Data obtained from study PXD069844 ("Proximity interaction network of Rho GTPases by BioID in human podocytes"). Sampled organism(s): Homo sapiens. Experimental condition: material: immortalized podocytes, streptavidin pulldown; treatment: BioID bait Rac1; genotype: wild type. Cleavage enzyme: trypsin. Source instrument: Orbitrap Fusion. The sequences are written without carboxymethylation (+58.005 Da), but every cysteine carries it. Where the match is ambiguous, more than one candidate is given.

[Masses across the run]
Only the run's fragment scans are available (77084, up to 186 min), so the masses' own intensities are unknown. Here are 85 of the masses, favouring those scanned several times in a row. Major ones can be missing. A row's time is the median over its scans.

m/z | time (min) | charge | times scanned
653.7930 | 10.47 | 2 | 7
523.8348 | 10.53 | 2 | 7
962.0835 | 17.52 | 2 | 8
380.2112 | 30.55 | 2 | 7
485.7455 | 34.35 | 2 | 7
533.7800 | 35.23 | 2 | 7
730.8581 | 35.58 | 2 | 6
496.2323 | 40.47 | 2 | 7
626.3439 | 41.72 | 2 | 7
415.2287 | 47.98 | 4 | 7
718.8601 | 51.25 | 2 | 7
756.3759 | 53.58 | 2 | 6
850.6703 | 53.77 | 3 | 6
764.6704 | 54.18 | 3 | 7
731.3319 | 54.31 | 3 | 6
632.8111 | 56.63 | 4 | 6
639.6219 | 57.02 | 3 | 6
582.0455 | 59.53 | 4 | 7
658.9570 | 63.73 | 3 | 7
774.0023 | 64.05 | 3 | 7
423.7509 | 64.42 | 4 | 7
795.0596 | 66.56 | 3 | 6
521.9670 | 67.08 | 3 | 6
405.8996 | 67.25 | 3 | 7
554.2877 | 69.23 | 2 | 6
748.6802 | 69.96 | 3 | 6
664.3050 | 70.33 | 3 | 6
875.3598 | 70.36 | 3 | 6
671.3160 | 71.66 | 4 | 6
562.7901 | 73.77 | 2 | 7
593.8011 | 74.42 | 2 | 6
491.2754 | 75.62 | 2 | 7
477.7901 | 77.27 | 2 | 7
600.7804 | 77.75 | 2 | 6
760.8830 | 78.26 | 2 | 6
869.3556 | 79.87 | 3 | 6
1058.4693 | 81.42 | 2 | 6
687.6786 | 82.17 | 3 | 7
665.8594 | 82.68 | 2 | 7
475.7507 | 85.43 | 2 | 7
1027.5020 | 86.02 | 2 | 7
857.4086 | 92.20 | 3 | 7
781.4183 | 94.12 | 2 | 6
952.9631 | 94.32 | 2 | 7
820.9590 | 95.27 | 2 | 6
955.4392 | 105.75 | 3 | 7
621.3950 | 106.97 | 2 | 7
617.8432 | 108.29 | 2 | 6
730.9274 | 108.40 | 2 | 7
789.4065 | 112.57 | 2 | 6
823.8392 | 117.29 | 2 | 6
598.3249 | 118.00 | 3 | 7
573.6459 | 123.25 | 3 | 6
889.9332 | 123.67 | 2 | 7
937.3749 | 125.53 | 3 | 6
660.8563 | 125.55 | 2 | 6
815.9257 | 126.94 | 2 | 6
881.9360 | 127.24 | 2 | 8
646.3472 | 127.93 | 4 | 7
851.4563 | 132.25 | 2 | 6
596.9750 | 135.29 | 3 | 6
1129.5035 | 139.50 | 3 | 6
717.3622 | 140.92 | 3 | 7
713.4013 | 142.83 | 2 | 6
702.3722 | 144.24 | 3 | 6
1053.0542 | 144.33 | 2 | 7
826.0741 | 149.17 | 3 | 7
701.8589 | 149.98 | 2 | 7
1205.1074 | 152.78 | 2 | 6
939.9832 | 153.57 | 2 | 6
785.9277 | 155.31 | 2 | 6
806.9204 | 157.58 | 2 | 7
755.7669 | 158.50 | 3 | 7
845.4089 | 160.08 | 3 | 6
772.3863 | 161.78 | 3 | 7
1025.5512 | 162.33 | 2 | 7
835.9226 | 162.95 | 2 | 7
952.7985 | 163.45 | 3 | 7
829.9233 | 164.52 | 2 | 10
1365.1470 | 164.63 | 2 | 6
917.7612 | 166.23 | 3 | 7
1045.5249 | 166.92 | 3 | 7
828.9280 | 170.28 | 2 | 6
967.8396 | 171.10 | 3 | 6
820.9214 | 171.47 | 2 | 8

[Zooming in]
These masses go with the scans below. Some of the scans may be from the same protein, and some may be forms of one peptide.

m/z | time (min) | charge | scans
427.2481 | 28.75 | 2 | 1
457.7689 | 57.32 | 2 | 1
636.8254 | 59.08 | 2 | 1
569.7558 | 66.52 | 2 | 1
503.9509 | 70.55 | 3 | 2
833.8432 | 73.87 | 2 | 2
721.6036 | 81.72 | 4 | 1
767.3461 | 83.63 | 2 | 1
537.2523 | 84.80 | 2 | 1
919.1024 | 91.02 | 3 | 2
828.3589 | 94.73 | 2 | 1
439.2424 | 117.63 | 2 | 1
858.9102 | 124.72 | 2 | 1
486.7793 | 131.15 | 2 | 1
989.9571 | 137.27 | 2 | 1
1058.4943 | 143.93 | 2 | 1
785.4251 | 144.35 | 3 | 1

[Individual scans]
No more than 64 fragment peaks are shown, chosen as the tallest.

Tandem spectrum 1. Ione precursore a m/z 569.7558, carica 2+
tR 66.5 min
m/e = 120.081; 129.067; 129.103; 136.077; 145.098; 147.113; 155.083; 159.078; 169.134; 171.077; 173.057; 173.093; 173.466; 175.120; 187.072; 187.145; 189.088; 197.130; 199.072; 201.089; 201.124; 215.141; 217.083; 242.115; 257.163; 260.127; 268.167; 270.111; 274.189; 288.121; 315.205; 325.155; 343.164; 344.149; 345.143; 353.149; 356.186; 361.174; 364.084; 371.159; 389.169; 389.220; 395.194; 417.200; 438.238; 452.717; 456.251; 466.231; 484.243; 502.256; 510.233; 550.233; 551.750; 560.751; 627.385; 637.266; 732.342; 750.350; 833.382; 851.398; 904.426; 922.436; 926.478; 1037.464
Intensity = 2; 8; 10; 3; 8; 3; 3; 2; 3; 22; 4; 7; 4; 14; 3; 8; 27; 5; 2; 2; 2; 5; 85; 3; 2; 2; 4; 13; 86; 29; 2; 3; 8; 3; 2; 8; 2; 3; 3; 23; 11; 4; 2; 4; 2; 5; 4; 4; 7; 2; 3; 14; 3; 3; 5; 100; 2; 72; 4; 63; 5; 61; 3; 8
Candidate peptides:
  TDATLSCDVR - 99%
Source protein: Nectin-2 (NECTIN2, Q92692)
Identified fragments: 145.098 AT-CO internal | 155.083 AT-H2O internal | 159.078 DA-CO internal | 173.093 AT internal | 175.120 y1+ | 187.072 DA internal | 187.145 TL-CO internal | 189.088 a2+ | 197.130 TL-H2O internal | 199.072 b2-H2O+ | 201.124 LS internal | 215.141 TL internal | 217.083 b2+ | 257.163 y2-NH3+ | 260.127 a3+ | 270.111 b3-H2O+ | 274.189 y2+ | 288.121 b3+ | 361.174 a4+ | 364.084 SCD internal | 371.159 b4-H2O+ | 389.169 b4+ | 389.220 y3+ | 417.200 y7-H2O++ | 452.717 y8-H2O++ | 484.243 b5-H2O+ | 502.256 b5+ | 510.233 y9-H2O++ | 550.233 y4+ | 560.751 parent-H2O++ | 637.266 y5+ | 732.342 y6-H2O+ | 750.350 y6+ | 833.382 y7-H2O+ | 851.398 y7+ | 904.426 y8-H2O+ | 922.436 y8+ | 1037.464 y9+

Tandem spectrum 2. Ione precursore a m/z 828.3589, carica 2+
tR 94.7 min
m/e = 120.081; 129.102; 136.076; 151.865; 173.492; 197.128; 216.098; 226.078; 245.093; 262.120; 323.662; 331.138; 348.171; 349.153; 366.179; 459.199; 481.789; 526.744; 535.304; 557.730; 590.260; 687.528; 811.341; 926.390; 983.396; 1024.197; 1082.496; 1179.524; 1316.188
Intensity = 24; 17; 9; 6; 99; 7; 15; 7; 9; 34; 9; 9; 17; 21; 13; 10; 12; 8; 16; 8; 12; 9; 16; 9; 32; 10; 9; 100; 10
Candidate peptides:
  FNSQPVGDCDFNVR - 90%
Source protein: mRNA-capping enzyme (RNGTT, O60942)
Identified fragments: 120.081 Imm-F | 197.128 PV internal | 216.098 SQ internal | 245.093 b2-NH3+ | 262.120 b2+ | 331.138 b3-H2O+ | 349.153 b3+ | 459.199 b4-H2O+ | 535.304 y4+ | 590.260 y10++ | 811.341 y6+ | 926.390 y7+ | 983.396 y8+ | 1179.524 y10+

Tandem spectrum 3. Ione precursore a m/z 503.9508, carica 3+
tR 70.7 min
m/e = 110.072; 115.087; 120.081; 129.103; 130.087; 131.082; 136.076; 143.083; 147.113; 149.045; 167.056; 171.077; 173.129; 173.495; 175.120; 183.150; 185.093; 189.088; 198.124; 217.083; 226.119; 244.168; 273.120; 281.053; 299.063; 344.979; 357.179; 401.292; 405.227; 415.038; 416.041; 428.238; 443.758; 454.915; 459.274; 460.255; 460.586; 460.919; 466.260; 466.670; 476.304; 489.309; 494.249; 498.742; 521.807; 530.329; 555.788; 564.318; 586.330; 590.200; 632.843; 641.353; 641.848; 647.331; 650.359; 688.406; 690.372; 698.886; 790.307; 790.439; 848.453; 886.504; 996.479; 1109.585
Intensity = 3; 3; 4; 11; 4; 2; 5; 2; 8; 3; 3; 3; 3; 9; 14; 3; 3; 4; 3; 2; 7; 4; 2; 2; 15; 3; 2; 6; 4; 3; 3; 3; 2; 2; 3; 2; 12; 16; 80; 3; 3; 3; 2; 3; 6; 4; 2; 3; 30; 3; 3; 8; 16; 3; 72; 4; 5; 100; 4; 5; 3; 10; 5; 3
Candidate peptides:
  IPQERPTSAELLR - 99%
Source protein: Serine/threonine-protein kinase TAO3 (TAOK3, Q9H2K8)
Identified fragments: 171.077 TS-H2O internal | 175.120 y1+ | 183.150 a2+ | 189.088 TS internal | 198.124 PQ-CO internal | 226.119 PQ internal | 357.179 PTSA internal | 401.292 y3+ | 443.758 y8++ | 466.260 y12+++ | 521.807 y9++ | 530.329 y4+ | 586.330 y10++ | 641.353 y11-H2O++ | 641.848 y11-NH3++ | 650.359 y11++ | 688.406 y6+ | 690.372 y12-NH3++ | 698.886 y12++ | 886.504 y8+

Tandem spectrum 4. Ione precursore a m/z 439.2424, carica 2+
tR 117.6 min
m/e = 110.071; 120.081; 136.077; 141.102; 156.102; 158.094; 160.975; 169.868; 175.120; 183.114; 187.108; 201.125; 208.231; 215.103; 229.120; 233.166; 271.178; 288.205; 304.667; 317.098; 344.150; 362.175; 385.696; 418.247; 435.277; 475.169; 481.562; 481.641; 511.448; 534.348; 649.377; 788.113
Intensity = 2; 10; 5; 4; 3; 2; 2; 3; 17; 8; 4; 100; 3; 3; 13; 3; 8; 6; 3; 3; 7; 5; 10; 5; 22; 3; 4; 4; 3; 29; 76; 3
Candidate peptides:
  DLDVFLR - 99%
Source protein: Membrane-associated guanylate kinase, WW and PDZ domain-containing protein 3 (MAGI3, Q5TCQ9)
Identified fragments: 120.081 Imm-F | 158.094 y1-NH3+ | 175.120 y1+ | 187.108 DV-CO internal | 201.125 a2+ | 215.103 DV internal | 229.120 b2+ | 271.178 y2-NH3+ | 288.205 y2+ | 344.150 b3+ | 362.175 DVF internal | 418.247 y3-NH3+ | 435.277 y3+ | 534.348 y4+ | 649.377 y5+

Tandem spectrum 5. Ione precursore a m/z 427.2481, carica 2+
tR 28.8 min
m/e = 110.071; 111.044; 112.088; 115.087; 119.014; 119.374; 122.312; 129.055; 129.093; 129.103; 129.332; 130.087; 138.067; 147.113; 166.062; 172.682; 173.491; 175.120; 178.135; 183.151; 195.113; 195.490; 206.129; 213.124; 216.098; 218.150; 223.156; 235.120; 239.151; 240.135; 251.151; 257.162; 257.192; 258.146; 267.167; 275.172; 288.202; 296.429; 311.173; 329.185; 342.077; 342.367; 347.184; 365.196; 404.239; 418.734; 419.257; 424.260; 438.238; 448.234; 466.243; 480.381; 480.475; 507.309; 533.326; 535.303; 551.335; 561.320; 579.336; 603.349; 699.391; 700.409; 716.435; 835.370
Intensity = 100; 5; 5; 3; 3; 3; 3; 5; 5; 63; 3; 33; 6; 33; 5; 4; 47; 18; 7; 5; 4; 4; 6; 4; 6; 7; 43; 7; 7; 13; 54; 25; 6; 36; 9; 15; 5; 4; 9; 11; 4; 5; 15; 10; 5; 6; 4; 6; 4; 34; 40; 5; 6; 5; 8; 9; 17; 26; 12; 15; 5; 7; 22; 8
Candidate peptides:
  HLNTIQK - 99%
Source protein: Serine/threonine-protein kinase TAO1 (TAOK1, Q7L7X3)
Identified fragments: 110.071 Imm-H | 129.103 y1-H2O+ | 130.087 y1-NH3+ | 147.113 y1+ | 216.098 NT internal | 223.156 a2+ | 251.151 b2+ | 257.162 y2-H2O+ | 258.146 y2-NH3+ | 275.172 y2+ | 311.173 LNT-H2O internal | 329.185 LNT internal | 347.184 b3-H2O+ | 365.196 b3+ | 418.734 parent-NH3++ | 448.234 b4-H2O+ | 466.243 b4+ | 561.320 b5-H2O+ | 603.349 y5+ | 716.435 y6+

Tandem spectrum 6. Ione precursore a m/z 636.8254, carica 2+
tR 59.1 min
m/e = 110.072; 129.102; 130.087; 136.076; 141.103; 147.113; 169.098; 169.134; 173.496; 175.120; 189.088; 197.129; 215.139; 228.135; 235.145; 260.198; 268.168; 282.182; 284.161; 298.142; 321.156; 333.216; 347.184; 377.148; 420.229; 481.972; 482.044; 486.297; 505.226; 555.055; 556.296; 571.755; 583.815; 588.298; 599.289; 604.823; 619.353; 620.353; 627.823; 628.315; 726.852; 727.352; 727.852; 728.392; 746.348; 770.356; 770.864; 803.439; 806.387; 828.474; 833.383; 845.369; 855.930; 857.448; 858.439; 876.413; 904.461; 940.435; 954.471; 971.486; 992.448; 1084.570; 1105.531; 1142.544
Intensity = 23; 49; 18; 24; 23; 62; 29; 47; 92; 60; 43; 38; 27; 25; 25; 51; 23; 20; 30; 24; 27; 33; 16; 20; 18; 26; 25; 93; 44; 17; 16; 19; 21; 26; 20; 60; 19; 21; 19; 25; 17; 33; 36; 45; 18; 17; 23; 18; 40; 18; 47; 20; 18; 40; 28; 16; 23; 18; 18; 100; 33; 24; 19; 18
Candidate peptides:
  STLNENQPEIK - 99%
Source protein: Membrane-associated guanylate kinase, WW and PDZ domain-containing protein 3 (MAGI3, Q5TCQ9)
Identified fragments: 129.102 y1-H2O+ | 130.087 y1-NH3+ | 147.113 y1+ | 189.088 b2+ | 260.198 y2+ | 284.161 b3-H2O+ | 486.297 y4+ | 627.823 parent-H2O++ | 628.315 parent-NH3++ | 728.392 y6+ | 857.448 y7+ | 954.471 y8-NH3+ | 971.486 y8+ | 1084.570 y9+

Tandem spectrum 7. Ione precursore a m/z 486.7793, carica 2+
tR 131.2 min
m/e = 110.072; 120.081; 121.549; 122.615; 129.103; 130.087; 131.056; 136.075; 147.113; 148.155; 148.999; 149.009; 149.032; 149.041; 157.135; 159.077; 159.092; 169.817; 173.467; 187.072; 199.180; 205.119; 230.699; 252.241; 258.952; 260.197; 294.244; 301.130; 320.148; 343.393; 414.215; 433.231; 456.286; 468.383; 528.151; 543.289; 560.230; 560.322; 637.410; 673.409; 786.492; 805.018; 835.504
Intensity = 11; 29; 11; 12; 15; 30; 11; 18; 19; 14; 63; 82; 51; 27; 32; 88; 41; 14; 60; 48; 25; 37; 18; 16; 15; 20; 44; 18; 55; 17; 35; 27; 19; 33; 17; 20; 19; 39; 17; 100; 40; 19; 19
Candidate peptides:
  DALLNWLK - 85%
  none of these - 15%
Source protein: Phosphatidylinositol 4,5-bisphosphate 3-kinase catalytic subunit beta isoform (PIK3CB, P42338) (or a close relative)
Identified fragments: 129.103 y1-H2O+ | 130.087 y1-NH3+ | 147.113 y1+ | 159.077 a2+ | 159.092 Imm-W | 187.072 b2+ | 260.197 y2+ | 414.215 LNW internal | 560.322 y4+ | 673.409 y5+ | 786.492 y6+

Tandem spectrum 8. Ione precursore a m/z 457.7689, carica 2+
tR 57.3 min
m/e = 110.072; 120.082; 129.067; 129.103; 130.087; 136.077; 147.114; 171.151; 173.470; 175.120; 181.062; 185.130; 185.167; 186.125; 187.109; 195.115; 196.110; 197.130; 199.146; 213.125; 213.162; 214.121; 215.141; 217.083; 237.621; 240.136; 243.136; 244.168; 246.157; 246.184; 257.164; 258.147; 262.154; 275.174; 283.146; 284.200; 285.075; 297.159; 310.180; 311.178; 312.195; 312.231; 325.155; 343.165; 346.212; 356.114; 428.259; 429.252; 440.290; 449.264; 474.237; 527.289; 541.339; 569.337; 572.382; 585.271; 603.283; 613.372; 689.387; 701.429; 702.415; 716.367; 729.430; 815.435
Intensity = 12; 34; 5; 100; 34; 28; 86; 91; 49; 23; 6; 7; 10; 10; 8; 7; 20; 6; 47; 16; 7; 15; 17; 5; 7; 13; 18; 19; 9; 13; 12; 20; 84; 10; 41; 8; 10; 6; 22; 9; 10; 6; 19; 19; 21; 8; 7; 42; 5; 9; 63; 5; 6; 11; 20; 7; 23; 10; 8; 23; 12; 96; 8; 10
Candidate peptides:
  VNELAIQK - 95%
Source protein: Phosphatidylinositol 4,5-bisphosphate 3-kinase catalytic subunit beta isoform (PIK3CB, P42338)
Identified fragments: 129.103 y1-H2O+ | 130.087 y1-NH3+ | 147.114 y1+ | 186.125 a2+ | 196.110 b2-H2O+ | 214.121 b2+ | 257.164 y2-H2O+ | 258.147 y2-NH3+ | 275.174 y2+ | 325.155 b3-H2O+ | 343.165 b3+ | 449.264 parent-NH3++ | 527.289 b5+ | 572.382 y5+ | 701.429 y6+
Probably co-isolated: VVLEPDSR [z=2] - 175.120 y1+ | 199.146 b2+ | 262.154 y2+ | 312.231 b3+ | 474.237 y4+ | 603.283 y5+ | 716.367 y6+ | 815.435 y7+

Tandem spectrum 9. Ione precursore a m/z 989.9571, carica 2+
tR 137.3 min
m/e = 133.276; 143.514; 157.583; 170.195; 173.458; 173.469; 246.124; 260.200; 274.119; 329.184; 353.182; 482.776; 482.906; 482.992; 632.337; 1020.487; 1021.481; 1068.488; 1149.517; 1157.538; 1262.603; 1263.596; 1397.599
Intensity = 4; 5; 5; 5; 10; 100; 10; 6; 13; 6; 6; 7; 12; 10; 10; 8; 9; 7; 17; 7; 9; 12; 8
Candidate peptides:
  SWDTNLIECNLDQELK - 90%
Source protein: Microtubule-associated protein 1B (MAP1B, P46821)
Identified fragments: 246.124 a2+ | 260.200 y2+ | 274.119 b2+ | 329.184 TNL internal | 632.337 y5+ | 1020.487 y8+ | 1149.517 y9+ | 1262.603 y10+ | 1263.596 y10+ iso1

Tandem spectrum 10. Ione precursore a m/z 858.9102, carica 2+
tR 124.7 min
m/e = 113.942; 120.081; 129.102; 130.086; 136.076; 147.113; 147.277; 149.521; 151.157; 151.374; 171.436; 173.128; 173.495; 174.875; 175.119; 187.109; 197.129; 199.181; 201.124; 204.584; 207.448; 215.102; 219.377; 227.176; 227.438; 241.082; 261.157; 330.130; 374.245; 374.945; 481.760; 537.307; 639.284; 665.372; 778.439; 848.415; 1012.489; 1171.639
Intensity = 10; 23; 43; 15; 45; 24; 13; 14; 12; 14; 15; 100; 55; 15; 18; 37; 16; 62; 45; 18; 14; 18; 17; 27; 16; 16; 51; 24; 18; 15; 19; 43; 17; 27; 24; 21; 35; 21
Candidate peptides:
  SIEEACFTLQYLNK - 99%
Source protein: Microtubule-associated protein 1B (MAP1B, P46821)
Identified fragments: 120.081 Imm-F | 129.102 y1-H2O+ | 130.086 y1-NH3+ | 136.076 Imm-Y | 147.113 y1+ | 173.128 a2+ | 201.124 b2+ | 261.157 y2+ | 330.130 EEA internal | 374.245 y3+ | 537.307 y4+ | 665.372 y5+ | 778.439 y6+

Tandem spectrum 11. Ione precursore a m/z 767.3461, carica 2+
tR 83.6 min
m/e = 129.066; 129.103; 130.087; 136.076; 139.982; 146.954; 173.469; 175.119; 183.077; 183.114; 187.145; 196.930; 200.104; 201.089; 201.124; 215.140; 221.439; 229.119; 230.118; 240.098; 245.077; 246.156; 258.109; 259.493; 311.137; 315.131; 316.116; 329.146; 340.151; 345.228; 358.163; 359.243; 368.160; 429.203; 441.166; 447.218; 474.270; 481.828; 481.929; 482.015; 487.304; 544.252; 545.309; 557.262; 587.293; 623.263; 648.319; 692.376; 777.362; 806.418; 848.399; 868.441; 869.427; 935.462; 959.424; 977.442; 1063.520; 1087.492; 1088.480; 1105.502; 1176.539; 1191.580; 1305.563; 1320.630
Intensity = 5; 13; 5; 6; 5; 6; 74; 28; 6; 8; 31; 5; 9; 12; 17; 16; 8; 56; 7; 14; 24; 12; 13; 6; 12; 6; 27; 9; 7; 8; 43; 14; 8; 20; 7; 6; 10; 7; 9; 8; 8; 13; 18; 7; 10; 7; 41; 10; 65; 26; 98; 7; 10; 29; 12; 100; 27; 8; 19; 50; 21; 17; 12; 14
Candidate peptides:
  LDEAQEAECQALR - 99%
Source protein: Serine/threonine-protein kinase TAO3 (TAOK3, Q9H2K8)
Identified fragments: 175.119 y1+ | 183.077 EA-H2O internal | 200.104 AQ internal | 201.089 EA internal | 201.124 a2+ | 229.119 b2+ | 240.098 QE-H2O internal | 245.077 DE internal | 258.109 QE internal | 311.137 EAQ-H2O internal | 316.116 DEA internal | 329.146 EAQ internal | 340.151 b3-H2O+ | 358.163 b3+ | 359.243 y3+ | 429.203 b4+ | 487.304 y4+ | 544.252 y9-H2O++ | 557.262 b5+ | 648.319 y5+ | 777.362 y6+ | 848.399 y7+ | 959.424 y8-H2O+ | 977.442 y8+ | 1087.492 y9-H2O+ | 1088.480 y9-NH3+ | 1105.502 y9+ | 1176.539 y10+
Probably co-isolated: TLEQQENFAEVAR [z=2] - 215.140 b2+ | 246.156 y2+ | 345.228 y3+ | 474.270 y4+ | 545.309 y5+ | 692.376 y6+ | 806.418 y7+ | 935.462 y8+ | 1063.520 y9+ | 1191.580 y10+ | 1320.630 y11+

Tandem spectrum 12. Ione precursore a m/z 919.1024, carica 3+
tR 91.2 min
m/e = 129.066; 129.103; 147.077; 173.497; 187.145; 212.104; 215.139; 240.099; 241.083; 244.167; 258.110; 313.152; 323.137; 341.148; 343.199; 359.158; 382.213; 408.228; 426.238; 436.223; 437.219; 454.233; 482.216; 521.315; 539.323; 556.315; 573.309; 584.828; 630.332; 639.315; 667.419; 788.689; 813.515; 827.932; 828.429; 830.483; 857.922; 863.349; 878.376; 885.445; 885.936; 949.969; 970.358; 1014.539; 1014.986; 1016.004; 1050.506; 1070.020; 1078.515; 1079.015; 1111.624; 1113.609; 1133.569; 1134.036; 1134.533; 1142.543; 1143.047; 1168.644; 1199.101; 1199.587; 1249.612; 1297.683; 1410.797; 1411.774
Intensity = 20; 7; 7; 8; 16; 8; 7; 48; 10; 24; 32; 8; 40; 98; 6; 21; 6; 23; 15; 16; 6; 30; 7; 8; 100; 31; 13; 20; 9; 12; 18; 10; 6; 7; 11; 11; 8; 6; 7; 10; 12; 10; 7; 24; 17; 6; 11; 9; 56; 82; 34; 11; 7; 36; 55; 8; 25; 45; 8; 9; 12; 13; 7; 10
Candidate peptides:
  EQTLQGAEEDEDLEGPPSYKPPTPK - 99%
Source protein: Nectin-2 (NECTIN2, Q92692)
Identified fragments: 129.066 GA internal | 129.103 y1-H2O+ | 187.145 TL-CO internal | 215.139 TL internal | 240.099 b2-H2O+ | 241.083 b2-NH3+ | 244.167 y2+ | 258.110 b2+ | 341.148 b3-H2O+ | 343.199 QTL internal | 359.158 b3+ | 454.233 b4-H2O+ | 521.315 y5-H2O+ | 539.323 y5+ | 556.315 y10++ | 573.309 PPSYK internal | 584.828 y11++ | 639.315 b6-H2O+ | 667.419 y6+ | 827.932 y15++ | 828.429 y15++ iso1 | 830.483 y7+ | 885.445 y16++ | 949.969 y17++ | 1078.515 y20++ | 1079.015 y20++ iso1 | 1111.624 y10+ | 1134.036 y21-NH3++ | 1134.533 y21-NH3++ iso1 | 1142.543 y21++ | 1168.644 y11+ | 1249.612 y23++ | 1297.683 y12+

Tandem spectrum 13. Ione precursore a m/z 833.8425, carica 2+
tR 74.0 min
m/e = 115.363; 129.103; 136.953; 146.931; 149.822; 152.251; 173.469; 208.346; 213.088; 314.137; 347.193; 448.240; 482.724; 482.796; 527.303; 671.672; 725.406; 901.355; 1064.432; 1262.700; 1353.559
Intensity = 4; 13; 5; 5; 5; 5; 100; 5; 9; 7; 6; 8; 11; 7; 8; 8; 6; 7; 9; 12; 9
Candidate peptides:
  TPDTSTYCYETAEK - 90%
Source protein: Microtubule-associated protein 1B (MAP1B, P46821)
Identified fragments: 129.103 y1-H2O+ | 314.137 b3+ | 347.193 y3+ | 448.240 y4+ | 901.355 y7+ | 1064.432 y8+ | 1353.559 y11+

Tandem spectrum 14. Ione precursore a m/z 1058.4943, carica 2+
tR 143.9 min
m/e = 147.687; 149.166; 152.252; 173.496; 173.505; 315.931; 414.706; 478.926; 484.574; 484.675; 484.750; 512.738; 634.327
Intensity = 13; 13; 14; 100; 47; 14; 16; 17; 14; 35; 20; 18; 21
Candidate peptides:
  ERMVDSATHFHGNCLRGK - 60%
  none of these - 40%
Source protein: Isoform 4 of Sperm flagellar protein 2 (SPEF2, Q9C093-4), if the peptide is right
Identified fragments: 634.327 y5+

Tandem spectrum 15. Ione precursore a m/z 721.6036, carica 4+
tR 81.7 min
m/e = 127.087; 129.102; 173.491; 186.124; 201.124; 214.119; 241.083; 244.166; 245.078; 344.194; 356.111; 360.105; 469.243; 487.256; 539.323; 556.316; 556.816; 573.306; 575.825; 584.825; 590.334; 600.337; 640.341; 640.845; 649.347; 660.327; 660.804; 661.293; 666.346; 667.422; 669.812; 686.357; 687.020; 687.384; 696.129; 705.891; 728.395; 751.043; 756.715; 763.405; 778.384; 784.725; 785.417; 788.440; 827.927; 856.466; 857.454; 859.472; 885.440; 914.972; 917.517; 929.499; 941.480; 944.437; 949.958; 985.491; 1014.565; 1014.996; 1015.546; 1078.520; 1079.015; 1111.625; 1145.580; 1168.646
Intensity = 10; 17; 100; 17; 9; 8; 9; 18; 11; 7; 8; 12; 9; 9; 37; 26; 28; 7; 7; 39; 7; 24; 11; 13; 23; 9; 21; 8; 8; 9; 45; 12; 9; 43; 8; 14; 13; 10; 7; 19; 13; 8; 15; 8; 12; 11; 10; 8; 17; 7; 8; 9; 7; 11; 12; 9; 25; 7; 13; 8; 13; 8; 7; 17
Compared with scan 12, this peptide measures about 128.10 Da heavier. Shared peaks include scan 12's y10+, y10++, y11+, y11++, y15++, y16++, y17++ and y20++. Moved by the same mass: that scan's b3+ to 487.256 (b4+ here).
Candidate peptides:
  KEQTLQGAEEDEDLEGPPSYKPPTPK - 99%
Source protein: Nectin-2 (NECTIN2, Q92692)
Identified fragments: 129.102 y1-H2O+ | 244.166 y2+ | 245.078 ED internal | 360.105 DED internal | 469.243 b4-H2O+ | 487.256 b4+ | 539.323 y5+ | 556.316 y10++ | 556.816 y10++ iso1 | 573.306 PPSYK internal | 575.825 y11-H2O++ | 584.825 y11++ | 600.337 b5+ | 640.341 y12-H2O++ | 640.845 y12-H2O++ iso1 | 649.347 y12++ | 667.422 y6+ | 705.891 y13++ | 728.395 b6+ | 763.405 y14++ | 785.417 b7+ | 827.927 y15++ | 856.466 b8+ | 885.440 y16++ | 917.517 y8+ | 949.958 y17++ | 985.491 b9+ | 1014.565 y9+ | 1078.520 y20++ | 1079.015 y20++ iso1 | 1111.625 y10+ | 1168.646 y11+

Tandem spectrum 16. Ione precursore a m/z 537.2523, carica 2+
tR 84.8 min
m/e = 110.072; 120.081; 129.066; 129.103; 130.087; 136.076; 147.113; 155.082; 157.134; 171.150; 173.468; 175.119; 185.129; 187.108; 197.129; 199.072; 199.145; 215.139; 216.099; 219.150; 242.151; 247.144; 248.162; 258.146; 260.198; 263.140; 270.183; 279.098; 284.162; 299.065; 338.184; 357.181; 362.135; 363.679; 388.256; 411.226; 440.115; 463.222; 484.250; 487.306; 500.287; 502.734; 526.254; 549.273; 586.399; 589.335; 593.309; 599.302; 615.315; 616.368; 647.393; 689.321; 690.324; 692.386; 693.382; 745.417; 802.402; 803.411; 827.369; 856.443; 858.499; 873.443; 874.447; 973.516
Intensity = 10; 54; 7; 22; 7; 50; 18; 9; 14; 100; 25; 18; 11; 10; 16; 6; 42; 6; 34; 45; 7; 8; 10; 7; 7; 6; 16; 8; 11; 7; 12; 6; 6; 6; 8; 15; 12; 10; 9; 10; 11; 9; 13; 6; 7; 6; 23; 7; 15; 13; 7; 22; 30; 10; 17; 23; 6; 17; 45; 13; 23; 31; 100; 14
Candidate peptides:
  FVDYCLQK - 95%
Source protein: Serine/threonine-protein kinase TAO3 (TAOK3, Q9H2K8)
Identified fragments: 120.081 Imm-F | 129.103 y1-H2O+ | 130.087 y1-NH3+ | 136.076 Imm-Y | 147.113 y1+ | 219.150 a2+ | 247.144 b2+ | 258.146 y2-NH3+ | 388.256 y3+ | 440.115 DYC internal | 549.273 y4+ | 827.369 y6+
Probably co-isolated: VVAIYDYTK [z=2] - 199.145 b2+ | 248.162 y2+ | 270.183 b3+ | 411.226 y3+ | 526.254 y4+ | 802.402 y6+

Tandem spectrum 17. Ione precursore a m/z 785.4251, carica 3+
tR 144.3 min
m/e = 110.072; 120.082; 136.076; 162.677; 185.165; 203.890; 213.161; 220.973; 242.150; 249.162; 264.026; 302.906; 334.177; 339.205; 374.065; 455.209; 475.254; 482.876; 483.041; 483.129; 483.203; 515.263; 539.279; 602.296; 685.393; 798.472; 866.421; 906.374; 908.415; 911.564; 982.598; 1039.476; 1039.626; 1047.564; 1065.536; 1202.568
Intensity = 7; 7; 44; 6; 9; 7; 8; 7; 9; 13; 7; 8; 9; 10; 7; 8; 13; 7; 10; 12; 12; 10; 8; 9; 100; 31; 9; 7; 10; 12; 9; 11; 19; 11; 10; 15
Candidate peptides:
  VLGGDGPDQSIYIGAIIPLGAAEK - 90%
Source protein: Membrane-associated guanylate kinase, WW and PDZ domain-containing protein 3 (MAGI3, Q5TCQ9)
Identified fragments: 136.076 Imm-Y | 185.165 a2+ | 213.161 b2+ | 242.150 IGA internal | 334.177 YIG internal | 339.205 PLGA internal | 475.254 y5+ | 685.393 y7+ | 798.472 y8+ | 908.415 b10-H2O+ | 911.564 y9+ | 982.598 y10+ | 1039.626 y11+ | 1202.568 b12+

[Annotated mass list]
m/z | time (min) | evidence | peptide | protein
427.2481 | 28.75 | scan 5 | HLNTIQK | TAOK1
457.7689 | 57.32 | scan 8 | VNELAIQK | PIK3CB
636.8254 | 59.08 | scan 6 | STLNENQPEIK | MAGI3
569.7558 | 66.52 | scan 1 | TDATLSCDVR | NECTIN2
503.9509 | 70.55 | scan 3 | IPQERPTSAELLR | TAOK3
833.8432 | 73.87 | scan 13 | TPDTSTYCYETAEK | MAP1B
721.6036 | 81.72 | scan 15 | KEQTLQGAEEDEDLEGPPSYKPPTPK | NECTIN2
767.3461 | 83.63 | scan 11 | LDEAQEAECQALR | TAOK3
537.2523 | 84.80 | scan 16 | FVDYCLQK | TAOK3
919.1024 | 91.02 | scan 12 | EQTLQGAEEDEDLEGPPSYKPPTPK | NECTIN2
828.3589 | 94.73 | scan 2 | FNSQPVGDCDFNVR | RNGTT
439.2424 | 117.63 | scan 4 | DLDVFLR | MAGI3
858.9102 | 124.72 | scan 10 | SIEEACFTLQYLNK | MAP1B
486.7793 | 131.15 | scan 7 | DALLNWLK | PIK3CB (or a close relative)
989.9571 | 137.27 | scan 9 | SWDTNLIECNLDQELK | MAP1B
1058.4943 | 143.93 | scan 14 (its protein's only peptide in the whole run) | ERMVDSATHFHGNCLRGK (uncertain) | SPEF2, if the peptide is right (rests on one peptide)
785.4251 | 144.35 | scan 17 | VLGGDGPDQSIYIGAIIPLGAAEK | MAGI3

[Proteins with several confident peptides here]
- Scans 1, 12 and 15: 3 peptides of Nectin-2 (NECTIN2, Q92692). These scans cover residues 277-286 and 387-412 of its 538 residues.
- Scans 3, 11 and 16: 3 peptides of Serine/threonine-protein kinase TAO3 (TAOK3, Q9H2K8). These scans cover residues 253-273 and 787-799 of its 898 residues.
- Scans 4, 6 and 17: 3 peptides of Membrane-associated guanylate kinase, WW and PDZ domain-containing protein 3 (MAGI3, Q5TCQ9). These scans cover residues 724-730, 740-763 and 1172-1182 of its 1481 residues.
- Scans 7 and 8: 2 peptides of Phosphatidylinositol 4,5-bisphosphate 3-kinase catalytic subunit beta isoform (PIK3CB, P42338). These scans cover residues 223-230 and 879-886 of its 1070 residues. 1 of the peptides could also come from a close relative.
- Scans 9, 10 and 13: 3 peptides of Microtubule-associated protein 1B (MAP1B, P46821). These scans cover residues 65-80, 377-390 and 2034-2047 of its 2468 residues.